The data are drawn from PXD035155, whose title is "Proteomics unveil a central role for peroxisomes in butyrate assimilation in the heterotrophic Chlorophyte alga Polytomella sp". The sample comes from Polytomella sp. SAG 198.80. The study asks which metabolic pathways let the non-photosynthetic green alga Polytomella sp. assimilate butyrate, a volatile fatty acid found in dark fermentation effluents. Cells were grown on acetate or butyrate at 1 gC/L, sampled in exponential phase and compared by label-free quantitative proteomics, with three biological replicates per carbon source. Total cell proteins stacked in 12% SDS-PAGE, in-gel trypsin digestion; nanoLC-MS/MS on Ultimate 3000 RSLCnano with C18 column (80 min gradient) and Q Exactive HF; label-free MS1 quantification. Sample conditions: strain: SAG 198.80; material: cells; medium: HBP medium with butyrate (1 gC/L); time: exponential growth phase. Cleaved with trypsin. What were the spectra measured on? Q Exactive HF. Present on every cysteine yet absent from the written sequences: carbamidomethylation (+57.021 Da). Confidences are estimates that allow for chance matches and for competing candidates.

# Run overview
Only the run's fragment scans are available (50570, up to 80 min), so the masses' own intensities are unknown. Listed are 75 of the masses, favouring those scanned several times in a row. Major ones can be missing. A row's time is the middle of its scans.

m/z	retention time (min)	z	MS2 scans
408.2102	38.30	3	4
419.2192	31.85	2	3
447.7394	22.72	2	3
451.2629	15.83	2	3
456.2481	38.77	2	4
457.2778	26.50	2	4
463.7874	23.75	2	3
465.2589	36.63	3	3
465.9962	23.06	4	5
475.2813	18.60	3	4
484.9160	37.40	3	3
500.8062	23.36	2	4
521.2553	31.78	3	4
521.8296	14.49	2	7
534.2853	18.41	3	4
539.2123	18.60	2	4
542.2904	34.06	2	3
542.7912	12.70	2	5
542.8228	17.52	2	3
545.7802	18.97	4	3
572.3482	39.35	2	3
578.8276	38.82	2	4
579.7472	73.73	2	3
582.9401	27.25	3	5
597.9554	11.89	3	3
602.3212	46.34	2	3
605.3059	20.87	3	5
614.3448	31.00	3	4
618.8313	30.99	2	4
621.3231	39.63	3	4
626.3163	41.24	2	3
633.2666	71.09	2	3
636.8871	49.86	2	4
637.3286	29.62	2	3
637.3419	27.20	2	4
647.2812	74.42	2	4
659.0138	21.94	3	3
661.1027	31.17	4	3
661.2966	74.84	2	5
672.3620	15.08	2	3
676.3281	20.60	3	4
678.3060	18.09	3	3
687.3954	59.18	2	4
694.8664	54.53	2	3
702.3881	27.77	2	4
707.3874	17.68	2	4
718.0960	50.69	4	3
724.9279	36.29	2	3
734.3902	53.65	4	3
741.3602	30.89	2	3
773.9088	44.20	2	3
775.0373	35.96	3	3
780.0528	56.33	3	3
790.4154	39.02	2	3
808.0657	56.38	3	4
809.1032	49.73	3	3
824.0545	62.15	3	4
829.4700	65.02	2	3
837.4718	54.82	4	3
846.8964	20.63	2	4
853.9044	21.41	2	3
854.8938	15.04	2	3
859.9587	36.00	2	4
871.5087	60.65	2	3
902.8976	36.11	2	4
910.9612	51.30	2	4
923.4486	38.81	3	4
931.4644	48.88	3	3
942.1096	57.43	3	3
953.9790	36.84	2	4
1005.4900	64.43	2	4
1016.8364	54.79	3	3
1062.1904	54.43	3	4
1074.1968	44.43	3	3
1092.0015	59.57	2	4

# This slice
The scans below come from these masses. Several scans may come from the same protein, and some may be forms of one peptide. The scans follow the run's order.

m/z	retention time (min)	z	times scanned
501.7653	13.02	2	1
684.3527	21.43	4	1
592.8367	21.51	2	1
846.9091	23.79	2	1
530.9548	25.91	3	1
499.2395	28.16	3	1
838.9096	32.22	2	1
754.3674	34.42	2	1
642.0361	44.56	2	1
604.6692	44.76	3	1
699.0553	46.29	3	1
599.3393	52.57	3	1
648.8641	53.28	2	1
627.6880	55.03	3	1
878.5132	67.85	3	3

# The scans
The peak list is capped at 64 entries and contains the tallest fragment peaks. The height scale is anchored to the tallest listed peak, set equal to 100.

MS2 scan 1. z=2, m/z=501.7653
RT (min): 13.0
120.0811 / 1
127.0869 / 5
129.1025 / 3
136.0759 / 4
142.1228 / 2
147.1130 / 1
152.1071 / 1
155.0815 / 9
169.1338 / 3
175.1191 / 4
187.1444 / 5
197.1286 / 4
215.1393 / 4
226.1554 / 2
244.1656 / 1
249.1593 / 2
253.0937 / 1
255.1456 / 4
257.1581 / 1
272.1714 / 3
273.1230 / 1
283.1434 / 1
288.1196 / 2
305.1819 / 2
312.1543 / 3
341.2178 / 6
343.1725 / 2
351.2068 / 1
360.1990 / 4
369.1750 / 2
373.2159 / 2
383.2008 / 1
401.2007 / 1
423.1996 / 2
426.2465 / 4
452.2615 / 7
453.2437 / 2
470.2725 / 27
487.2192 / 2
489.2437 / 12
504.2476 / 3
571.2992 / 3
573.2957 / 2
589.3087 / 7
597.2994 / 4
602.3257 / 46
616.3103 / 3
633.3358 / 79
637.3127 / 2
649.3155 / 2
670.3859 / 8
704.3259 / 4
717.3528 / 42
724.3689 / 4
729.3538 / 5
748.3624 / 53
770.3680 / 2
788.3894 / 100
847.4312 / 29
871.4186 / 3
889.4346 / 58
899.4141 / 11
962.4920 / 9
Possible peptides:
  LTADLENAR	0.99
Source protein: Uncharacterized protein (PPAR00522_LOCUS17407, A0A7S0VAL2, Polytomella parva)
Ions assigned:
120.0811 / 1 unknown
127.0869 / 5 unknown
129.1025 / 3 unknown
136.0759 / 4 unknown
142.1228 / 2 unknown
147.1130 / 1 unknown
152.1071 / 1 unknown
155.0815 / 9 unknown
169.1338 / 3 unknown
175.1191 / 4 y1
187.1444 / 5 a2
197.1286 / 4 b2-18
215.1393 / 4 b2
226.1554 / 2 unknown
244.1656 / 1 unknown
249.1593 / 2 unknown
253.0937 / 1 unknown
255.1456 / 4 unknown
257.1581 / 1 unknown
272.1714 / 3 unknown
273.1230 / 1 unknown
283.1434 / 1 unknown
288.1196 / 2 internal TAD
305.1819 / 2 unknown
312.1543 / 3 unknown
341.2178 / 6 unknown
343.1725 / 2 y3-17
351.2068 / 1 unknown
360.1990 / 4 y3
369.1750 / 2 unknown
373.2159 / 2 unknown
383.2008 / 1 unknown
401.2007 / 1 b4
423.1996 / 2 unknown
426.2465 / 4 unknown
452.2615 / 7 unknown
453.2437 / 2 unknown
470.2725 / 27 unknown
487.2192 / 2 unknown
489.2437 / 12 y4
504.2476 / 3 unknown
571.2992 / 3 unknown
573.2957 / 2 unknown
589.3087 / 7 unknown
597.2994 / 4 unknown
602.3257 / 46 y5
616.3103 / 3 unknown
633.3358 / 79 unknown
637.3127 / 2 unknown
649.3155 / 2 unknown
670.3859 / 8 unknown
704.3259 / 4 unknown
717.3528 / 42 y6
724.3689 / 4 unknown
729.3538 / 5 unknown
748.3624 / 53 unknown
770.3680 / 2 unknown
788.3894 / 100 y7
847.4312 / 29 unknown
871.4186 / 3 y8-18
889.4346 / 58 y8
899.4141 / 11 unknown
962.4920 / 9 unknown

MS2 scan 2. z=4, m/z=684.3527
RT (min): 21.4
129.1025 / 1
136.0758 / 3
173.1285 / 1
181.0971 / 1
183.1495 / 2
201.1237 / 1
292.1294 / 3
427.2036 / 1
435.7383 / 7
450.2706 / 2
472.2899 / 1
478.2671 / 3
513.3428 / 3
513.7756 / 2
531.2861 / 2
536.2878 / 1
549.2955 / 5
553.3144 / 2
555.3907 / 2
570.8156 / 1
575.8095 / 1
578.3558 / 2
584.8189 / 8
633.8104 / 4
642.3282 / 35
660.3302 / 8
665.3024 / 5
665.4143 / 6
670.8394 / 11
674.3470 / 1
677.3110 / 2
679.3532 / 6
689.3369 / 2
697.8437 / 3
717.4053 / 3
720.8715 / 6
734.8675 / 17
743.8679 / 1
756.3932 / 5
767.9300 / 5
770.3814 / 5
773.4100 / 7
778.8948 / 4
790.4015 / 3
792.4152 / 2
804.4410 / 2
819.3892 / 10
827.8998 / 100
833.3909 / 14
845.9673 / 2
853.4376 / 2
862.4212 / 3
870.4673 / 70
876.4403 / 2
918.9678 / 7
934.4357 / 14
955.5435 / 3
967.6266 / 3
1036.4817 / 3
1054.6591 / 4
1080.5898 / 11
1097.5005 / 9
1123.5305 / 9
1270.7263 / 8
Possible peptides:
  RYVPRPGAEAADGQADPIPLEEQVR	0.99
Source protein: NADP-dependent oxidoreductase domain-containing protein (PPAR00522_LOCUS13246, A0A7S0V932, Polytomella parva)
Ions assigned:
129.1025 / 1 unknown
136.0758 / 3 Imm-Y
173.1285 / 1 unknown
181.0971 / 1 unknown
183.1495 / 2 unknown
201.1237 / 1 unknown
292.1294 / 3 unknown
427.2036 / 1 unknown
435.7383 / 7 y7^2
450.2706 / 2 unknown
472.2899 / 1 unknown
478.2671 / 3 unknown
513.3428 / 3 unknown
513.7756 / 2 b9^2
531.2861 / 2 y4
536.2878 / 1 unknown
549.2955 / 5 b10^2
553.3144 / 2 unknown
555.3907 / 2 unknown
570.8156 / 1 unknown
575.8095 / 1 b11-18^2
578.3558 / 2 unknown
584.8189 / 8 b11^2
633.8104 / 4 b12-17^2
642.3282 / 35 b12^2
660.3302 / 8 y5
665.3024 / 5 unknown
665.4143 / 6 unknown
670.8394 / 11 b13^2
674.3470 / 1 unknown
677.3110 / 2 unknown
679.3532 / 6 unknown
689.3369 / 2 unknown
697.8437 / 3 unknown
717.4053 / 3 unknown
720.8715 / 6 unknown
734.8675 / 17 b14^2
743.8679 / 1 unknown
756.3932 / 5 y6-17
767.9300 / 5 unknown
770.3814 / 5 b15^2
773.4100 / 7 y6
778.8948 / 4 unknown
790.4015 / 3 unknown
792.4152 / 2 unknown
804.4410 / 2 unknown
819.3892 / 10 b16-17^2
827.8998 / 100 b16^2
833.3909 / 14 unknown
845.9673 / 2 unknown
853.4376 / 2 y7-17
862.4212 / 3 unknown
870.4673 / 70 y7
876.4403 / 2 b17^2
918.9678 / 7 unknown
934.4357 / 14 unknown
955.5435 / 3 unknown
967.6266 / 3 unknown
1036.4817 / 3 unknown
1054.6591 / 4 unknown
1080.5898 / 11 y9
1097.5005 / 9 unknown
1123.5305 / 9 unknown
1270.7263 / 8 unknown

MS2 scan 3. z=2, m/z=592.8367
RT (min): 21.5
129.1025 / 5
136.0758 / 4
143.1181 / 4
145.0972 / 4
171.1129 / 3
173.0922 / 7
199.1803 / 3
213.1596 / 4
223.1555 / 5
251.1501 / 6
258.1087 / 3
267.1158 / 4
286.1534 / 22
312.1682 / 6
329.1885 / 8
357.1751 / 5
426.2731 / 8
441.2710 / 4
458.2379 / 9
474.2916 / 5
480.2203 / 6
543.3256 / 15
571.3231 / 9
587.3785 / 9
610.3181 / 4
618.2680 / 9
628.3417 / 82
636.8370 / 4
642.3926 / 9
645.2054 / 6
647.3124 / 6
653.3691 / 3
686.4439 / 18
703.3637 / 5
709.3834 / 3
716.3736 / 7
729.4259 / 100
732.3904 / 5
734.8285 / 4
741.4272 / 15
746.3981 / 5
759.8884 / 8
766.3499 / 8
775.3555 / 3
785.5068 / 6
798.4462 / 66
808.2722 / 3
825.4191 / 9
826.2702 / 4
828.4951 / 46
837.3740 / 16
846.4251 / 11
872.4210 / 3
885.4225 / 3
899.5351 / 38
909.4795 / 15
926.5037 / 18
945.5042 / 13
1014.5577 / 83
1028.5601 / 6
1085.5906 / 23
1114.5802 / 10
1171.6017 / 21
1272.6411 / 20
Possible peptides:
  VADAVSVTLGPR	0.99
Source protein: Uncharacterized protein (PPAR00522_LOCUS17407, A0A7S0VAL2, Polytomella parva)
Ions assigned:
129.1025 / 5 unknown
136.0758 / 4 unknown
143.1181 / 4 a2
145.0972 / 4 unknown
171.1129 / 3 b2
173.0922 / 7 unknown
199.1803 / 3 unknown
213.1596 / 4 unknown
223.1555 / 5 unknown
251.1501 / 6 unknown
258.1087 / 3 internal ADA
267.1158 / 4 unknown
286.1534 / 22 unknown
312.1682 / 6 y3-17
329.1885 / 8 unknown
357.1751 / 5 b4
426.2731 / 8 unknown
441.2710 / 4 unknown
458.2379 / 9 unknown
474.2916 / 5 unknown
480.2203 / 6 unknown
543.3256 / 15 y5
571.3231 / 9 unknown
587.3785 / 9 unknown
610.3181 / 4 unknown
618.2680 / 9 unknown
628.3417 / 82 unknown
636.8370 / 4 unknown
642.3926 / 9 y6
645.2054 / 6 unknown
647.3124 / 6 unknown
653.3691 / 3 unknown
686.4439 / 18 unknown
703.3637 / 5 unknown
709.3834 / 3 unknown
716.3736 / 7 unknown
729.4259 / 100 y7
732.3904 / 5 unknown
734.8285 / 4 unknown
741.4272 / 15 unknown
746.3981 / 5 unknown
759.8884 / 8 unknown
766.3499 / 8 unknown
775.3555 / 3 unknown
785.5068 / 6 unknown
798.4462 / 66 unknown
808.2722 / 3 unknown
825.4191 / 9 unknown
826.2702 / 4 unknown
828.4951 / 46 y8
837.3740 / 16 unknown
846.4251 / 11 unknown
872.4210 / 3 unknown
885.4225 / 3 unknown
899.5351 / 38 y9
909.4795 / 15 unknown
926.5037 / 18 unknown
945.5042 / 13 unknown
1014.5577 / 83 y10
1028.5601 / 6 unknown
1085.5906 / 23 y11
1114.5802 / 10 unknown
1171.6017 / 21 unknown
1272.6411 / 20 unknown

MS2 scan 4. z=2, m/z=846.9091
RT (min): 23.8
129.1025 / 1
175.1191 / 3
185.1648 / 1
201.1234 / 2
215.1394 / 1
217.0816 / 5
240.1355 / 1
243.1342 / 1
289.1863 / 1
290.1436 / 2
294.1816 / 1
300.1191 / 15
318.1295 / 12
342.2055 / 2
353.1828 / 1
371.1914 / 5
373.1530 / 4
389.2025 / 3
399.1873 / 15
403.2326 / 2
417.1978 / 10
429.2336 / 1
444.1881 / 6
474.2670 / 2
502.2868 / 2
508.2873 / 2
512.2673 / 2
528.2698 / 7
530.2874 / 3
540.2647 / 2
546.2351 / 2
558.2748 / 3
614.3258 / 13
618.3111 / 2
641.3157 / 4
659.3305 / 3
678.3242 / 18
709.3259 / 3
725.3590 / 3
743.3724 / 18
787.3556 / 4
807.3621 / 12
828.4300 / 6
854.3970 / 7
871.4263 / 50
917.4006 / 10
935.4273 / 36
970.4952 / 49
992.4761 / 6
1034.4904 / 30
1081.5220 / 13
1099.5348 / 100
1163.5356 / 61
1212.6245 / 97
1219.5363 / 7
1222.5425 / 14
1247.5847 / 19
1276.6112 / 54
Possible peptides:
  TDTVIEVQEGM(ox)ALDR	0.99
Source protein: Uncharacterized protein (PPAR00522_LOCUS17407, A0A7S0VAL2, Polytomella parva)
Ions assigned:
129.1025 / 1 unknown
175.1191 / 3 y1
185.1648 / 1 unknown
201.1234 / 2 internal TV
215.1394 / 1 internal IE-28
217.0816 / 5 b2
240.1355 / 1 unknown
243.1342 / 1 internal IE
289.1863 / 1 unknown
290.1436 / 2 y2
294.1816 / 1 unknown
300.1191 / 15 b3-18
318.1295 / 12 b3
342.2055 / 2 unknown
353.1828 / 1 unknown
371.1914 / 5 unknown
373.1530 / 4 unknown
389.2025 / 3 a4
399.1873 / 15 b4-18
403.2326 / 2 y3
417.1978 / 10 b4
429.2336 / 1 internal DTVI
444.1881 / 6 unknown
474.2670 / 2 y4
502.2868 / 2 a5
508.2873 / 2 unknown
512.2673 / 2 b5-18
528.2698 / 7 unknown
530.2874 / 3 b5
540.2647 / 2 unknown
546.2351 / 2 unknown
558.2748 / 3 unknown
614.3258 / 13 y6-64
618.3111 / 2 unknown
641.3157 / 4 b6-18
659.3305 / 3 b6
678.3242 / 18 y6
709.3259 / 3 unknown
725.3590 / 3 unknown
743.3724 / 18 y7-64
787.3556 / 4 unknown
807.3621 / 12 y7
828.4300 / 6 unknown
854.3970 / 7 unknown
871.4263 / 50 y8-64
917.4006 / 10 y8-18
935.4273 / 36 y8
970.4952 / 49 y9-64
992.4761 / 6 unknown
1034.4904 / 30 y9
1081.5220 / 13 unknown
1099.5348 / 100 y10-64
1163.5356 / 61 y10
1212.6245 / 97 y11-64
1219.5363 / 7 b11
1222.5425 / 14 unknown
1247.5847 / 19 unknown
1276.6112 / 54 y11

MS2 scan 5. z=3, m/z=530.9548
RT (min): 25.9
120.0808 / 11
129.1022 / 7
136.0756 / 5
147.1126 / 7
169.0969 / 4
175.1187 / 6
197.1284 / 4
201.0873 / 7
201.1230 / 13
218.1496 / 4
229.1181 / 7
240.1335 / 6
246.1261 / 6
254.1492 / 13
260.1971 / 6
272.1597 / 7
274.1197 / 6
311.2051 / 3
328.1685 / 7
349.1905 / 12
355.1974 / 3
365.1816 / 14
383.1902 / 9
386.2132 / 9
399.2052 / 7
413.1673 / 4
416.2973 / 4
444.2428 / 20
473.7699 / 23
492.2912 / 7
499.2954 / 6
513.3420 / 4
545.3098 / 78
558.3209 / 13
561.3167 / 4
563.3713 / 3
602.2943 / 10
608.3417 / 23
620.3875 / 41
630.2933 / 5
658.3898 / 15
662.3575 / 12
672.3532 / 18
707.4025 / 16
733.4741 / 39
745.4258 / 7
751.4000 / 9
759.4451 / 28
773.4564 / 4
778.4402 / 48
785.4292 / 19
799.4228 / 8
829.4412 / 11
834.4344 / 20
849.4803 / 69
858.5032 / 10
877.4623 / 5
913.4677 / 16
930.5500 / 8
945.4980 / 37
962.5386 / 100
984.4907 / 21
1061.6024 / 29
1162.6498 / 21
Possible peptides:
  VEEATVNDLGFIRK	0.99
Source protein: Uncharacterized protein (PPAR00522_LOCUS17407, A0A7S0VAL2, Polytomella parva)
Ions assigned:
120.0808 / 11 Imm-F
129.1022 / 7 y1-18
136.0756 / 5 unknown
147.1126 / 7 y1
169.0969 / 4 unknown
175.1187 / 6 unknown
197.1284 / 4 unknown
201.0873 / 7 unknown
201.1230 / 13 a2
218.1496 / 4 unknown
229.1181 / 7 b2
240.1335 / 6 unknown
246.1261 / 6 unknown
254.1492 / 13 internal ATV-18
260.1971 / 6 unknown
272.1597 / 7 internal ATV
274.1197 / 6 unknown
311.2051 / 3 unknown
328.1685 / 7 unknown
349.1905 / 12 unknown
355.1974 / 3 unknown
365.1816 / 14 unknown
383.1902 / 9 unknown
386.2132 / 9 unknown
399.2052 / 7 unknown
413.1673 / 4 unknown
416.2973 / 4 y3
444.2428 / 20 unknown
473.7699 / 23 unknown
492.2912 / 7 unknown
499.2954 / 6 unknown
513.3420 / 4 unknown
545.3098 / 78 unknown
558.3209 / 13 unknown
561.3167 / 4 unknown
563.3713 / 3 y4
602.2943 / 10 unknown
608.3417 / 23 y11-18^2
620.3875 / 41 y5
630.2933 / 5 unknown
658.3898 / 15 unknown
662.3575 / 12 unknown
672.3532 / 18 unknown
707.4025 / 16 unknown
733.4741 / 39 y6
745.4258 / 7 unknown
751.4000 / 9 unknown
759.4451 / 28 unknown
773.4564 / 4 unknown
778.4402 / 48 unknown
785.4292 / 19 unknown
799.4228 / 8 unknown
829.4412 / 11 unknown
834.4344 / 20 unknown
849.4803 / 69 unknown
858.5032 / 10 unknown
877.4623 / 5 unknown
913.4677 / 16 unknown
930.5500 / 8 unknown
945.4980 / 37 unknown
962.5386 / 100 y8
984.4907 / 21 unknown
1061.6024 / 29 y9
1162.6498 / 21 y10
Likely also present: FGEYLANHYIPNR/3 at m/z 531.93, with y1 175.1187, y3 386.2132, y4 499.2954, y5 662.3575, y6 799.4228, y7 913.4677

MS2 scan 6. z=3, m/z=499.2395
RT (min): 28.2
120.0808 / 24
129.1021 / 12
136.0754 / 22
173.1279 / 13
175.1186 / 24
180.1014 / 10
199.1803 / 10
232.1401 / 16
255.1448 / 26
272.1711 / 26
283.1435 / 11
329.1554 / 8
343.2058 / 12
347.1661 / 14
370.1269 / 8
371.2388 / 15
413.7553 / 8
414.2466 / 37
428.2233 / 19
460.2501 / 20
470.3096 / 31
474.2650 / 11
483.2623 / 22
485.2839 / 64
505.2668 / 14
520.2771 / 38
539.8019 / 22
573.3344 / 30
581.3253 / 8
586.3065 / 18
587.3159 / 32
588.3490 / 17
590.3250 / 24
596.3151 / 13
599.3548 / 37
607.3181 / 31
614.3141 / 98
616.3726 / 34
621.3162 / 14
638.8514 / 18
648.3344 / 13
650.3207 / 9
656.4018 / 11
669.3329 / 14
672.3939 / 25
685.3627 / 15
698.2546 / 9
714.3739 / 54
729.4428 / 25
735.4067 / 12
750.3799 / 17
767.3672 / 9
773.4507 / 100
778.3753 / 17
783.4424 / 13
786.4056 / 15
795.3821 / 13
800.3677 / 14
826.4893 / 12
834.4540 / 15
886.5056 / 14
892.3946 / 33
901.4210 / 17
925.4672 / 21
Possible peptides:
  FYEEELAEAAAPR	0.99
Source protein: NADP-dependent oxidoreductase domain-containing protein (PPAR00522_LOCUS13246, A0A7S0V932, Polytomella parva)
Ions assigned:
120.0808 / 24 Imm-F
129.1021 / 12 unknown
136.0754 / 22 Imm-Y
173.1279 / 13 unknown
175.1186 / 24 y1
180.1014 / 10 unknown
199.1803 / 10 unknown
232.1401 / 16 unknown
255.1448 / 26 y2-17
272.1711 / 26 y2
283.1435 / 11 a2
329.1554 / 8 unknown
343.2058 / 12 y3
347.1661 / 14 unknown
370.1269 / 8 unknown
371.2388 / 15 unknown
413.7553 / 8 unknown
414.2466 / 37 y4
428.2233 / 19 unknown
460.2501 / 20 unknown
470.3096 / 31 unknown
474.2650 / 11 unknown
483.2623 / 22 unknown
485.2839 / 64 y5
505.2668 / 14 unknown
520.2771 / 38 unknown
539.8019 / 22 unknown
573.3344 / 30 unknown
581.3253 / 8 unknown
586.3065 / 18 unknown
587.3159 / 32 unknown
588.3490 / 17 unknown
590.3250 / 24 unknown
596.3151 / 13 y6-18
599.3548 / 37 unknown
607.3181 / 31 unknown
614.3141 / 98 y6
616.3726 / 34 unknown
621.3162 / 14 unknown
638.8514 / 18 unknown
648.3344 / 13 unknown
650.3207 / 9 unknown
656.4018 / 11 unknown
669.3329 / 14 unknown
672.3939 / 25 unknown
685.3627 / 15 y7
698.2546 / 9 b5
714.3739 / 54 unknown
729.4428 / 25 unknown
735.4067 / 12 unknown
750.3799 / 17 unknown
767.3672 / 9 unknown
773.4507 / 100 unknown
778.3753 / 17 unknown
783.4424 / 13 unknown
786.4056 / 15 unknown
795.3821 / 13 unknown
800.3677 / 14 unknown
826.4893 / 12 unknown
834.4540 / 15 unknown
886.5056 / 14 unknown
892.3946 / 33 unknown
901.4210 / 17 unknown
925.4672 / 21 unknown

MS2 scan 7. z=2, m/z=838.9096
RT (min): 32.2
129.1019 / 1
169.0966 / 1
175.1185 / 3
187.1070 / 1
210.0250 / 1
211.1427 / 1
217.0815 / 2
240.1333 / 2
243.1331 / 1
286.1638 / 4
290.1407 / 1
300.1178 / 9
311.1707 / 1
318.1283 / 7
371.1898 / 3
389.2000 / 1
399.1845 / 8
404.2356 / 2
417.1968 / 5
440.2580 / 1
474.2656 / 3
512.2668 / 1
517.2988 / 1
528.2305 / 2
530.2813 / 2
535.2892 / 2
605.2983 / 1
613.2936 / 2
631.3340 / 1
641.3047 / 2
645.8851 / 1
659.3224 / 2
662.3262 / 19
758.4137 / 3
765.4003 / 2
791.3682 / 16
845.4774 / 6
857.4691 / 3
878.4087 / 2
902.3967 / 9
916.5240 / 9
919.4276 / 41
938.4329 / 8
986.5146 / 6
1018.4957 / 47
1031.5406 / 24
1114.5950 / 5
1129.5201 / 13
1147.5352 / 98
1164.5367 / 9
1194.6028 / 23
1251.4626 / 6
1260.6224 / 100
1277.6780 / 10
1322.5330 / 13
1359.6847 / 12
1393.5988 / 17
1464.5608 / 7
Against scan 4, the neutral mass is about 16.00 Da lighter. Recurring here: that scan's b2, b3, b4, b5, b6, y1 and y4. Moved by the same mass: that scan's y6 to 662.3262, y7 to 791.3682, y8 to 919.4276, y9 to 1018.4957, y10 to 1147.5352.
Possible peptides:
  TDTVIEVQEGMALDR	0.99
Source protein: Uncharacterized protein (PPAR00522_LOCUS17407, A0A7S0VAL2, Polytomella parva)
Ions assigned:
129.1019 / 1 unknown
169.0966 / 1 unknown
175.1185 / 3 y1
187.1070 / 1 unknown
210.0250 / 1 unknown
211.1427 / 1 unknown
217.0815 / 2 b2
240.1333 / 2 unknown
243.1331 / 1 internal IE
286.1638 / 4 unknown
290.1407 / 1 unknown
300.1178 / 9 b3-18
311.1707 / 1 unknown
318.1283 / 7 b3
371.1898 / 3 unknown
389.2000 / 1 a4
399.1845 / 8 b4-18
404.2356 / 2 unknown
417.1968 / 5 b4
440.2580 / 1 unknown
474.2656 / 3 y4
512.2668 / 1 b5-18
517.2988 / 1 unknown
528.2305 / 2 unknown
530.2813 / 2 b5
535.2892 / 2 unknown
605.2983 / 1 unknown
613.2936 / 2 unknown
631.3340 / 1 unknown
641.3047 / 2 unknown
645.8851 / 1 unknown
659.3224 / 2 b6
662.3262 / 19 y6
758.4137 / 3 unknown
765.4003 / 2 unknown
791.3682 / 16 y7
845.4774 / 6 unknown
857.4691 / 3 unknown
878.4087 / 2 unknown
902.3967 / 9 y8-17
916.5240 / 9 unknown
919.4276 / 41 y8
938.4329 / 8 unknown
986.5146 / 6 unknown
1018.4957 / 47 y9
1031.5406 / 24 unknown
1114.5950 / 5 unknown
1129.5201 / 13 y10-18
1147.5352 / 98 y10
1164.5367 / 9 unknown
1194.6028 / 23 unknown
1251.4626 / 6 unknown
1260.6224 / 100 y11
1277.6780 / 10 unknown
1322.5330 / 13 unknown
1359.6847 / 12 y12
1393.5988 / 17 unknown
1464.5608 / 7 unknown

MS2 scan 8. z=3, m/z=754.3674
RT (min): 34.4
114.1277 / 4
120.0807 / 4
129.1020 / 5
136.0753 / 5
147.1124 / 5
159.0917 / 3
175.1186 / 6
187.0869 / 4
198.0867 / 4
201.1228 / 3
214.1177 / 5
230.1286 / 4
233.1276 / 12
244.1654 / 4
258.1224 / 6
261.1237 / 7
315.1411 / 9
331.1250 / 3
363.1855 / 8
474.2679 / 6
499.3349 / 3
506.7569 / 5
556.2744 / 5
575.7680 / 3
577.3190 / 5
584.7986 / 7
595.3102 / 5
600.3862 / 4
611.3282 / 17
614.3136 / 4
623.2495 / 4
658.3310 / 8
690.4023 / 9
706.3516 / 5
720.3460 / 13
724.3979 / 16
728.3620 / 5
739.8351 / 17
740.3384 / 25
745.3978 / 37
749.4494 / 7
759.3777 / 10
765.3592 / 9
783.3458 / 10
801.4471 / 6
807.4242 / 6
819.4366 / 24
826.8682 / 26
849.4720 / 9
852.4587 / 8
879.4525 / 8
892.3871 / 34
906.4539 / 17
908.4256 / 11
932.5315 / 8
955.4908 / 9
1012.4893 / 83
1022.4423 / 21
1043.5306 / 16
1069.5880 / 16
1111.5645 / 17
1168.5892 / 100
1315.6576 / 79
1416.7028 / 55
Possible peptides:
  AWGVSNETTFGVCQLHEVAR	0.99
Source protein: NADP-dependent oxidoreductase domain-containing protein (PPAR00522_LOCUS13246, A0A7S0V932, Polytomella parva)
Ions assigned:
114.1277 / 4 unknown
120.0807 / 4 Imm-F
129.1020 / 5 unknown
136.0753 / 5 unknown
147.1124 / 5 unknown
159.0917 / 3 Imm-W
175.1186 / 6 y1
187.0869 / 4 unknown
198.0867 / 4 unknown
201.1228 / 3 unknown
214.1177 / 5 unknown
230.1286 / 4 a2
233.1276 / 12 unknown
244.1654 / 4 unknown
258.1224 / 6 b2
261.1237 / 7 unknown
315.1411 / 9 b3
331.1250 / 3 internal SNE
363.1855 / 8 unknown
474.2679 / 6 y4
499.3349 / 3 unknown
506.7569 / 5 y8^2
556.2744 / 5 unknown
575.7680 / 3 unknown
577.3190 / 5 unknown
584.7986 / 7 y10^2
595.3102 / 5 unknown
600.3862 / 4 unknown
611.3282 / 17 y5
614.3136 / 4 unknown
623.2495 / 4 unknown
658.3310 / 8 y11^2
690.4023 / 9 unknown
706.3516 / 5 unknown
720.3460 / 13 unknown
724.3979 / 16 y6
728.3620 / 5 unknown
739.8351 / 17 unknown
740.3384 / 25 unknown
745.3978 / 37 unknown
749.4494 / 7 unknown
759.3777 / 10 y13^2
765.3592 / 9 unknown
783.3458 / 10 unknown
801.4471 / 6 unknown
807.4242 / 6 unknown
819.4366 / 24 unknown
826.8682 / 26 unknown
849.4720 / 9 unknown
852.4587 / 8 y7
879.4525 / 8 unknown
892.3871 / 34 unknown
906.4539 / 17 unknown
908.4256 / 11 unknown
932.5315 / 8 unknown
955.4908 / 9 unknown
1012.4893 / 83 y8
1022.4423 / 21 unknown
1043.5306 / 16 unknown
1069.5880 / 16 unknown
1111.5645 / 17 y9
1168.5892 / 100 y10
1315.6576 / 79 y11
1416.7028 / 55 y12

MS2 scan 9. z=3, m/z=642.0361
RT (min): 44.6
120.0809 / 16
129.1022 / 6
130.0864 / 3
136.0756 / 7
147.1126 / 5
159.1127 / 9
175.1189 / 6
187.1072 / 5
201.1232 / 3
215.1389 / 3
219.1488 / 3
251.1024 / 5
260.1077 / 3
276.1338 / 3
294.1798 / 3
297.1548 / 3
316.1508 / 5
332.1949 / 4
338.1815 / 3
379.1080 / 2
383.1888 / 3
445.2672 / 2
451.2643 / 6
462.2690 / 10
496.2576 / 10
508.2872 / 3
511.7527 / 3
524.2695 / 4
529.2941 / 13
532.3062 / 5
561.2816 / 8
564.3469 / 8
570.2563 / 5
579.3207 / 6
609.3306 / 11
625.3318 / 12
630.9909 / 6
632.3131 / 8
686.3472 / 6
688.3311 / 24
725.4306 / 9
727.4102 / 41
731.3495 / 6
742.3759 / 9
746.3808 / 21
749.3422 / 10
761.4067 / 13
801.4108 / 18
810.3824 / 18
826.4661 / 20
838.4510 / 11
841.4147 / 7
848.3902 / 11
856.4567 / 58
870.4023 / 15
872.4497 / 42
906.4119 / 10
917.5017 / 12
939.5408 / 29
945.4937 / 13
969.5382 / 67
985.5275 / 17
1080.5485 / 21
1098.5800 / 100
Possible peptides:
  KAMLEDIAILTGSHLIAK	0.90
Source protein: Uncharacterized protein (PPAR00522_LOCUS17407, A0A7S0VAL2, Polytomella parva)
Ions assigned:
120.0809 / 16 unknown
129.1022 / 6 y1-18
130.0864 / 3 y1-17
136.0756 / 7 unknown
147.1126 / 5 y1
159.1127 / 9 unknown
175.1189 / 6 unknown
187.1072 / 5 unknown
201.1232 / 3 y2-17
215.1389 / 3 unknown
219.1488 / 3 unknown
251.1024 / 5 unknown
260.1077 / 3 unknown
276.1338 / 3 unknown
294.1798 / 3 unknown
297.1548 / 3 unknown
316.1508 / 5 unknown
332.1949 / 4 unknown
338.1815 / 3 unknown
379.1080 / 2 unknown
383.1888 / 3 unknown
445.2672 / 2 unknown
451.2643 / 6 unknown
462.2690 / 10 unknown
496.2576 / 10 unknown
508.2872 / 3 unknown
511.7527 / 3 unknown
524.2695 / 4 unknown
529.2941 / 13 unknown
532.3062 / 5 unknown
561.2816 / 8 unknown
564.3469 / 8 y5-17
570.2563 / 5 unknown
579.3207 / 6 unknown
609.3306 / 11 unknown
625.3318 / 12 unknown
630.9909 / 6 unknown
632.3131 / 8 unknown
686.3472 / 6 unknown
688.3311 / 24 b6
725.4306 / 9 y7
727.4102 / 41 unknown
731.3495 / 6 unknown
742.3759 / 9 unknown
746.3808 / 21 unknown
749.3422 / 10 unknown
761.4067 / 13 unknown
801.4108 / 18 b7
810.3824 / 18 unknown
826.4661 / 20 y8
838.4510 / 11 unknown
841.4147 / 7 unknown
848.3902 / 11 unknown
856.4567 / 58 unknown
870.4023 / 15 unknown
872.4497 / 42 b8
906.4119 / 10 unknown
917.5017 / 12 unknown
939.5408 / 29 y9
945.4937 / 13 unknown
969.5382 / 67 unknown
985.5275 / 17 b9
1080.5485 / 21 unknown
1098.5800 / 100 unknown
Likely also present: SVELEYLLYR/2 at m/z 642.85, with y1 175.1189, b2 187.1072, b3 316.1508, y2 338.1815, y3 451.2643, y5 727.4102, y6 856.4567, y7 969.5382, y8 1098.5800

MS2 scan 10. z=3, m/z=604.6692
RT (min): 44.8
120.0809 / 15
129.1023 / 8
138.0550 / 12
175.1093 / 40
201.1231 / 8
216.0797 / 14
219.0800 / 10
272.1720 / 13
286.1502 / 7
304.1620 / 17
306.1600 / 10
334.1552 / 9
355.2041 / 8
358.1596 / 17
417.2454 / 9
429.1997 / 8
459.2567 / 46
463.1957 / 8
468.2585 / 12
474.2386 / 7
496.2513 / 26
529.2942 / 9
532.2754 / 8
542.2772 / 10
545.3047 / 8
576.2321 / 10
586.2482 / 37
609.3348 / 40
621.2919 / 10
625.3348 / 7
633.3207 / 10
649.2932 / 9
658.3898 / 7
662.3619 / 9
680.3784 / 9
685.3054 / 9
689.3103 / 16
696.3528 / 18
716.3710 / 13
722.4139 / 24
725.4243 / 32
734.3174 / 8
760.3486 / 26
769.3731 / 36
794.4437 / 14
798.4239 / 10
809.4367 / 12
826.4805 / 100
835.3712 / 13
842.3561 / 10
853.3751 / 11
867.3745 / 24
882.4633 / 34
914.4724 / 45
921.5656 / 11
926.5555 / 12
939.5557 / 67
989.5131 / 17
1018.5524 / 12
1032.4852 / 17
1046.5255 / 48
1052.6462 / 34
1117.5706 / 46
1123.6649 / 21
Relative to scan 9, this peptide measures about 112.10 Da lighter. Recurring here: that scan's y7, y8 and y9. Shifted by that mass: that scan's b6 to 576.2321 (b5 here), b7 to 689.3103 (b6 here), b8 to 760.3486 (b7 here).
Possible peptides:
  AM(ox)LEDIAILTGSHLIAK	0.90
Source protein: Uncharacterized protein (PPAR00522_LOCUS17407, A0A7S0VAL2, Polytomella parva)
Ions assigned:
120.0809 / 15 unknown
129.1023 / 8 y1-18
138.0550 / 12 unknown
175.1093 / 40 unknown
201.1231 / 8 y2-17
216.0797 / 14 unknown
219.0800 / 10 b2
272.1720 / 13 unknown
286.1502 / 7 unknown
304.1620 / 17 a3
306.1600 / 10 unknown
334.1552 / 9 unknown
355.2041 / 8 unknown
358.1596 / 17 internal LED
417.2454 / 9 unknown
429.1997 / 8 unknown
459.2567 / 46 unknown
463.1957 / 8 unknown
468.2585 / 12 unknown
474.2386 / 7 unknown
496.2513 / 26 unknown
529.2942 / 9 unknown
532.2754 / 8 unknown
542.2772 / 10 unknown
545.3047 / 8 unknown
576.2321 / 10 b5
586.2482 / 37 unknown
609.3348 / 40 unknown
621.2919 / 10 unknown
625.3348 / 7 unknown
633.3207 / 10 unknown
649.2932 / 9 unknown
658.3898 / 7 unknown
662.3619 / 9 unknown
680.3784 / 9 unknown
685.3054 / 9 unknown
689.3103 / 16 b6
696.3528 / 18 b7-64
716.3710 / 13 unknown
722.4139 / 24 unknown
725.4243 / 32 y7
734.3174 / 8 unknown
760.3486 / 26 b7
769.3731 / 36 unknown
794.4437 / 14 unknown
798.4239 / 10 unknown
809.4367 / 12 y8-17
826.4805 / 100 y8
835.3712 / 13 unknown
842.3561 / 10 unknown
853.3751 / 11 unknown
867.3745 / 24 unknown
882.4633 / 34 unknown
914.4724 / 45 unknown
921.5656 / 11 y9-18
926.5555 / 12 unknown
939.5557 / 67 y9
989.5131 / 17 unknown
1018.5524 / 12 unknown
1032.4852 / 17 unknown
1046.5255 / 48 unknown
1052.6462 / 34 y10
1117.5706 / 46 unknown
1123.6649 / 21 y11

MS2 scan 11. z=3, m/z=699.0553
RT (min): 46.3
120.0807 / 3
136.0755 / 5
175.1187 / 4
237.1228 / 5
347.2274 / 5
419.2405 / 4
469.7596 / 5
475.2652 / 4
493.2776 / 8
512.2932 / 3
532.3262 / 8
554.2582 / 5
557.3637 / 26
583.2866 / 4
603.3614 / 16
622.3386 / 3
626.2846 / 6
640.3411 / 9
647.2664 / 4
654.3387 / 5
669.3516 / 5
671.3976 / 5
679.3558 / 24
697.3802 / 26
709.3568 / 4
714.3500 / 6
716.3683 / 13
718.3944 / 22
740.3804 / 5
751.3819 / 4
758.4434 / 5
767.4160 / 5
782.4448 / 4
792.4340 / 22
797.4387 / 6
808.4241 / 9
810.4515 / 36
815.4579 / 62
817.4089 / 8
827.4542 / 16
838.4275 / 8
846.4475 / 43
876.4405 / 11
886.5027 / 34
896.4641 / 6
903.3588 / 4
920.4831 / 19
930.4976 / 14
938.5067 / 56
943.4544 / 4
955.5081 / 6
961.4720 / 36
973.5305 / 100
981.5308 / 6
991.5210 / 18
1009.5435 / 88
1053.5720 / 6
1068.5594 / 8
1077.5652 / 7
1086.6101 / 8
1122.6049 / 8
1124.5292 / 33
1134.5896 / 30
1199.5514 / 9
Possible peptides:
  ELIHFGLQAISAGSNPISIK	0.99
Source protein: Uncharacterized protein (PPAR00522_LOCUS17407, A0A7S0VAL2, Polytomella parva)
Ions assigned:
120.0807 / 3 Imm-F
136.0755 / 5 unknown
175.1187 / 4 unknown
237.1228 / 5 unknown
347.2274 / 5 y3
419.2405 / 4 unknown
469.7596 / 5 b8^2
475.2652 / 4 b4-18
493.2776 / 8 b4
512.2932 / 3 unknown
532.3262 / 8 unknown
554.2582 / 5 unknown
557.3637 / 26 y5
583.2866 / 4 unknown
603.3614 / 16 unknown
622.3386 / 3 b5-18
626.2846 / 6 unknown
640.3411 / 9 b5
647.2664 / 4 unknown
654.3387 / 5 unknown
669.3516 / 5 b13^2
671.3976 / 5 y6
679.3558 / 24 b6-18
697.3802 / 26 b6
709.3568 / 4 unknown
714.3500 / 6 unknown
716.3683 / 13 unknown
718.3944 / 22 unknown
740.3804 / 5 unknown
751.3819 / 4 unknown
758.4434 / 5 y7
767.4160 / 5 unknown
782.4448 / 4 unknown
792.4340 / 22 b7-18
797.4387 / 6 y8-18
808.4241 / 9 unknown
810.4515 / 36 b7
815.4579 / 62 y8
817.4089 / 8 unknown
827.4542 / 16 unknown
838.4275 / 8 unknown
846.4475 / 43 unknown
876.4405 / 11 unknown
886.5027 / 34 y9
896.4641 / 6 unknown
903.3588 / 4 unknown
920.4831 / 19 b8-18
930.4976 / 14 unknown
938.5067 / 56 b8
943.4544 / 4 unknown
955.5081 / 6 y10-18
961.4720 / 36 unknown
973.5305 / 100 y10
981.5308 / 6 unknown
991.5210 / 18 b9-18
1009.5435 / 88 b9
1053.5720 / 6 unknown
1068.5594 / 8 unknown
1077.5652 / 7 unknown
1086.6101 / 8 y11
1122.6049 / 8 unknown
1124.5292 / 33 unknown
1134.5896 / 30 unknown
1199.5514 / 9 unknown

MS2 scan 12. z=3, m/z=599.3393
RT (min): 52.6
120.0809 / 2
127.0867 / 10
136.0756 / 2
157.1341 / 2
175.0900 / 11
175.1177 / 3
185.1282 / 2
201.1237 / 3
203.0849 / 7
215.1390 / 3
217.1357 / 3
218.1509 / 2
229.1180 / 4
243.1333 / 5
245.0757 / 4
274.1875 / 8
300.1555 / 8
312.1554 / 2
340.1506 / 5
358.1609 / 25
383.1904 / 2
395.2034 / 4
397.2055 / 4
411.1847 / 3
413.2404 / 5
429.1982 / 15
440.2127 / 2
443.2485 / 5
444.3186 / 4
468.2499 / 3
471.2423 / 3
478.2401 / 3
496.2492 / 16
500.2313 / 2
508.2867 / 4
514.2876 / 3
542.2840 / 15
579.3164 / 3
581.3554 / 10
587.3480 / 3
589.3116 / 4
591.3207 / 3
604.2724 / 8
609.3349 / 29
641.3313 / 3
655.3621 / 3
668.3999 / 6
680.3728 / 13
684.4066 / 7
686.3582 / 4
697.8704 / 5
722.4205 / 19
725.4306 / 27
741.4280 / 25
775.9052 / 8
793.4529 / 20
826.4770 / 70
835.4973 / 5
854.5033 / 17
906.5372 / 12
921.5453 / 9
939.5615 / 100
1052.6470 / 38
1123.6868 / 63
Compared with scan 10, the neutral mass is about 15.99 Da lighter. The peaks in common include that scan's y7, y8, y9, y10 and y11. Moved by the same mass: scan 10's b2 to 203.0849.
Possible peptides:
  AMLEDIAILTGSHLIAK	0.99
Source protein: Uncharacterized protein (PPAR00522_LOCUS17407, A0A7S0VAL2, Polytomella parva)
Ions assigned:
120.0809 / 2 unknown
127.0867 / 10 unknown
136.0756 / 2 unknown
157.1341 / 2 internal IA-28
175.0900 / 11 a2
175.1177 / 3 unknown
185.1282 / 2 internal IA
201.1237 / 3 y2-17
203.0849 / 7 b2
215.1390 / 3 internal LT
217.1357 / 3 unknown
218.1509 / 2 y2
229.1180 / 4 internal DI
243.1333 / 5 internal LE
245.0757 / 4 internal ED
274.1875 / 8 unknown
300.1555 / 8 internal DIA
312.1554 / 2 unknown
340.1506 / 5 internal LED-18
358.1609 / 25 internal LED
383.1904 / 2 unknown
395.2034 / 4 internal GSHL
397.2055 / 4 unknown
411.1847 / 3 unknown
413.2404 / 5 internal DIAI
429.1982 / 15 internal EDIA
440.2127 / 2 unknown
443.2485 / 5 unknown
444.3186 / 4 y4
468.2499 / 3 unknown
471.2423 / 3 internal LEDI
478.2401 / 3 unknown
496.2492 / 16 unknown
500.2313 / 2 unknown
508.2867 / 4 unknown
514.2876 / 3 unknown
542.2840 / 15 unknown
579.3164 / 3 unknown
581.3554 / 10 unknown
587.3480 / 3 unknown
589.3116 / 4 unknown
591.3207 / 3 unknown
604.2724 / 8 unknown
609.3349 / 29 unknown
641.3313 / 3 unknown
655.3621 / 3 unknown
668.3999 / 6 unknown
680.3728 / 13 unknown
684.4066 / 7 unknown
686.3582 / 4 unknown
697.8704 / 5 unknown
722.4205 / 19 unknown
725.4306 / 27 y7
741.4280 / 25 unknown
775.9052 / 8 unknown
793.4529 / 20 unknown
826.4770 / 70 y8
835.4973 / 5 unknown
854.5033 / 17 unknown
906.5372 / 12 unknown
921.5453 / 9 y9-18
939.5615 / 100 y9
1052.6470 / 38 y10
1123.6868 / 63 y11

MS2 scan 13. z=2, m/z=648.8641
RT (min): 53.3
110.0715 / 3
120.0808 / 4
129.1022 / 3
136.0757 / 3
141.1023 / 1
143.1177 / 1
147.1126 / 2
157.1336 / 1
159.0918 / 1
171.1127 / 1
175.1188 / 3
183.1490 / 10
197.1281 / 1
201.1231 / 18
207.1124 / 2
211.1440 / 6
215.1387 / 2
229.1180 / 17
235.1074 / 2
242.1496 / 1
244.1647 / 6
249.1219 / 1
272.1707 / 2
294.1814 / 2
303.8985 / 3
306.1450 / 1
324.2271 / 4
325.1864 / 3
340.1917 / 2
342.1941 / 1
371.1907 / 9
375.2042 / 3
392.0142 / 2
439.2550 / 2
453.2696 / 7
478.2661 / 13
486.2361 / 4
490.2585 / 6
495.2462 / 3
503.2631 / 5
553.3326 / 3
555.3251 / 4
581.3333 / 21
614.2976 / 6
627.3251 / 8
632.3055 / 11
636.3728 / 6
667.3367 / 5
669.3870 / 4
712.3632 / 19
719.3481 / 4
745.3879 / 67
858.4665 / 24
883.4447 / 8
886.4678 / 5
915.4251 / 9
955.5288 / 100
Possible peptides:
  DLLPILEQMPK	0.99
Source protein: Uncharacterized protein (PPAR00522_LOCUS17407, A0A7S0VAL2, Polytomella parva)
Ions assigned:
110.0715 / 3 unknown
120.0808 / 4 unknown
129.1022 / 3 y1-18
136.0757 / 3 unknown
141.1023 / 1 unknown
143.1177 / 1 unknown
147.1126 / 2 y1
157.1336 / 1 unknown
159.0918 / 1 unknown
171.1127 / 1 unknown
175.1188 / 3 unknown
183.1490 / 10 internal LP-28
197.1281 / 1 unknown
201.1231 / 18 a2
207.1124 / 2 unknown
211.1440 / 6 internal LP
215.1387 / 2 unknown
229.1180 / 17 b2
235.1074 / 2 unknown
242.1496 / 1 unknown
244.1647 / 6 y2
249.1219 / 1 unknown
272.1707 / 2 unknown
294.1814 / 2 unknown
303.8985 / 3 unknown
306.1450 / 1 unknown
324.2271 / 4 internal LLP
325.1864 / 3 unknown
340.1917 / 2 unknown
342.1941 / 1 unknown
371.1907 / 9 internal LEQ
375.2042 / 3 y3
392.0142 / 2 unknown
439.2550 / 2 b4
453.2696 / 7 internal PILE
478.2661 / 13 y8^2
486.2361 / 4 y4-17
490.2585 / 6 unknown
495.2462 / 3 unknown
503.2631 / 5 y4
553.3326 / 3 unknown
555.3251 / 4 unknown
581.3333 / 21 unknown
614.2976 / 6 y5-18
627.3251 / 8 unknown
632.3055 / 11 y5
636.3728 / 6 unknown
667.3367 / 5 unknown
669.3870 / 4 unknown
712.3632 / 19 internal PILEQM
719.3481 / 4 unknown
745.3879 / 67 y6
858.4665 / 24 y7
883.4447 / 8 unknown
886.4678 / 5 unknown
915.4251 / 9 unknown
955.5288 / 100 y8

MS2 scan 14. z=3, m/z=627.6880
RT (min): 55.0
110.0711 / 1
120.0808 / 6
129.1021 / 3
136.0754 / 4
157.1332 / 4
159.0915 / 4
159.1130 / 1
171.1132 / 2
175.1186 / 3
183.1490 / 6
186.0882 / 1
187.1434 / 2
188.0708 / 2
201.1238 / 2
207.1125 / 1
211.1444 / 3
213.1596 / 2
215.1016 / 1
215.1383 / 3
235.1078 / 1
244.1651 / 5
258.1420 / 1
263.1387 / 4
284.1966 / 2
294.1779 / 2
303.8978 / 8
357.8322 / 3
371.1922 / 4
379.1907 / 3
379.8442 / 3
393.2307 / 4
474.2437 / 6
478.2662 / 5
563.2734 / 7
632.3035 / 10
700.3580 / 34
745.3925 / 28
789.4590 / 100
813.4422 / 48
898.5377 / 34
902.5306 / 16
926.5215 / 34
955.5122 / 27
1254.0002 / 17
Compared with scan 13, the neutral mass is about 584.33 Da heavier. The peaks in common include scan 13's y2, y5, y6, y8 and y8^2. Shifted by that mass: scan 13's b2 to 813.4422 (b7 here).
Possible peptides:
  IESVRDLLPILEQMPK	0.90
Source protein: Uncharacterized protein (PPAR00522_LOCUS17407, A0A7S0VAL2, Polytomella parva)
Ions assigned:
110.0711 / 1 unknown
120.0808 / 6 unknown
129.1021 / 3 y1-18
136.0754 / 4 unknown
157.1332 / 4 unknown
159.0915 / 4 unknown
159.1130 / 1 unknown
171.1132 / 2 unknown
175.1186 / 3 unknown
183.1490 / 6 internal LP-28
186.0882 / 1 unknown
187.1434 / 2 unknown
188.0708 / 2 unknown
201.1238 / 2 unknown
207.1125 / 1 unknown
211.1444 / 3 internal LP
213.1596 / 2 unknown
215.1016 / 1 unknown
215.1383 / 3 a2
235.1078 / 1 unknown
244.1651 / 5 y2
258.1420 / 1 unknown
263.1387 / 4 unknown
284.1966 / 2 unknown
294.1779 / 2 unknown
303.8978 / 8 unknown
357.8322 / 3 unknown
371.1922 / 4 internal LEQ
379.1907 / 3 unknown
379.8442 / 3 unknown
393.2307 / 4 unknown
474.2437 / 6 unknown
478.2662 / 5 y8^2
563.2734 / 7 unknown
632.3035 / 10 y5
700.3580 / 34 b6
745.3925 / 28 y6
789.4590 / 100 unknown
813.4422 / 48 b7
898.5377 / 34 unknown
902.5306 / 16 unknown
926.5215 / 34 b8
955.5122 / 27 y8
1254.0002 / 17 unknown

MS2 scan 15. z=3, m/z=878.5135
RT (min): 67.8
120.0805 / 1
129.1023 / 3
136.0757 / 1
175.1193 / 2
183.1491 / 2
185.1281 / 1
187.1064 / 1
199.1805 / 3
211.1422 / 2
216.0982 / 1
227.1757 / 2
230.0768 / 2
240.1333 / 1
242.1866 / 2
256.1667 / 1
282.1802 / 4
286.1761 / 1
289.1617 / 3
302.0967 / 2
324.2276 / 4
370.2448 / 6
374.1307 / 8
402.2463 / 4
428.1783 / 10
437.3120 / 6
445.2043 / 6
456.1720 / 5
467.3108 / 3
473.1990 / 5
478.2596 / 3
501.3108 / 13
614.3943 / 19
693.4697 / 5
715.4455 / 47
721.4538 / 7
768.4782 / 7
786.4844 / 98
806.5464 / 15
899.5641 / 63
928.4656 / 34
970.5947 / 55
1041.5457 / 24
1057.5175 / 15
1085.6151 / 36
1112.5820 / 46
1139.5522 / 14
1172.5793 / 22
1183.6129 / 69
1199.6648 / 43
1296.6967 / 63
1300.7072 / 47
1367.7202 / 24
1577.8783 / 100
Possible peptides:
  LKQPLLIIAEDVTNDALATLVINR	0.99
Source protein: Uncharacterized protein (PPAR00522_LOCUS17407, A0A7S0VAL2, Polytomella parva)
Ions assigned:
120.0805 / 1 unknown
129.1023 / 3 unknown
136.0757 / 1 unknown
175.1193 / 2 y1
183.1491 / 2 internal PL-28
185.1281 / 1 internal IA
187.1064 / 1 unknown
199.1805 / 3 internal LL-28
211.1422 / 2 internal PL
216.0982 / 1 internal TN
227.1757 / 2 internal LL
230.0768 / 2 internal ND
240.1333 / 1 unknown
242.1866 / 2 b2
256.1667 / 1 internal ALA
282.1802 / 4 b5-17^2
286.1761 / 1 internal LAT
289.1617 / 3 y2
302.0967 / 2 unknown
324.2276 / 4 internal PLL
370.2448 / 6 b3
374.1307 / 8 unknown
402.2463 / 4 y3
428.1783 / 10 unknown
437.3120 / 6 internal PLLI
445.2043 / 6 unknown
456.1720 / 5 unknown
467.3108 / 3 unknown
473.1990 / 5 unknown
478.2596 / 3 unknown
501.3108 / 13 y4
614.3943 / 19 y5
693.4697 / 5 b6
715.4455 / 47 y6
721.4538 / 7 unknown
768.4782 / 7 y7-18
786.4844 / 98 y7
806.5464 / 15 b7
899.5641 / 63 y8
928.4656 / 34 unknown
970.5947 / 55 y9
1041.5457 / 24 unknown
1057.5175 / 15 unknown
1085.6151 / 36 y10
1112.5820 / 46 unknown
1139.5522 / 14 unknown
1172.5793 / 22 unknown
1183.6129 / 69 unknown
1199.6648 / 43 y11
1296.6967 / 63 unknown
1300.7072 / 47 y12
1367.7202 / 24 unknown
1577.8783 / 100 unknown

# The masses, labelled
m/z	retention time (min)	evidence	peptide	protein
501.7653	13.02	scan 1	LTADLENAR	Uncharacterized protein (A0A7S0VAL2)
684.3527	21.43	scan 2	RYVPRPGAEAADGQADPIPLEEQVR	NADP-dependent oxidoreductase domain-containing protein (A0A7S0V932)
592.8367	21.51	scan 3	VADAVSVTLGPR	Uncharacterized protein (A0A7S0VAL2)
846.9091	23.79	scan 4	TDTVIEVQEGM(ox)ALDR	Uncharacterized protein (A0A7S0VAL2)
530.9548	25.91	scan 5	VEEATVNDLGFIRK	Uncharacterized protein (A0A7S0VAL2)
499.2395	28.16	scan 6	FYEEELAEAAAPR	NADP-dependent oxidoreductase domain-containing protein (A0A7S0V932)
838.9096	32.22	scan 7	TDTVIEVQEGMALDR	Uncharacterized protein (A0A7S0VAL2)
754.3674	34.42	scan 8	AWGVSNETTFGVCQLHEVAR	NADP-dependent oxidoreductase domain-containing protein (A0A7S0V932)
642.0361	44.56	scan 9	KAMLEDIAILTGSHLIAK	Uncharacterized protein (A0A7S0VAL2)
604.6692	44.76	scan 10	AM(ox)LEDIAILTGSHLIAK	Uncharacterized protein (A0A7S0VAL2)
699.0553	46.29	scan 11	ELIHFGLQAISAGSNPISIK	Uncharacterized protein (A0A7S0VAL2)
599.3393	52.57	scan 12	AMLEDIAILTGSHLIAK	Uncharacterized protein (A0A7S0VAL2)
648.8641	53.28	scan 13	DLLPILEQMPK	Uncharacterized protein (A0A7S0VAL2)
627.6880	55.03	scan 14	IESVRDLLPILEQMPK	Uncharacterized protein (A0A7S0VAL2)
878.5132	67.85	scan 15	LKQPLLIIAEDVTNDALATLVINR	Uncharacterized protein (A0A7S0VAL2)

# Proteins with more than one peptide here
- Scans 1, 3, 4, 5, 7, 9, 10, 11, 12, 13, 14 and 15: 10 peptides of Uncharacterized protein (PPAR00522_LOCUS17407, A0A7S0VAL2, Polytomella parva). These scans cover residues 47-58, 122-141, 207-221, 235-243, 251-290, 310-327 and 333-346 of its 580 residues.
- Scans 2, 6 and 8: 3 peptides of NADP-dependent oxidoreductase domain-containing protein (PPAR00522_LOCUS13246, A0A7S0V932, Polytomella parva). These scans cover residues 158-182, 195-214 and 234-246 of its 376 residues.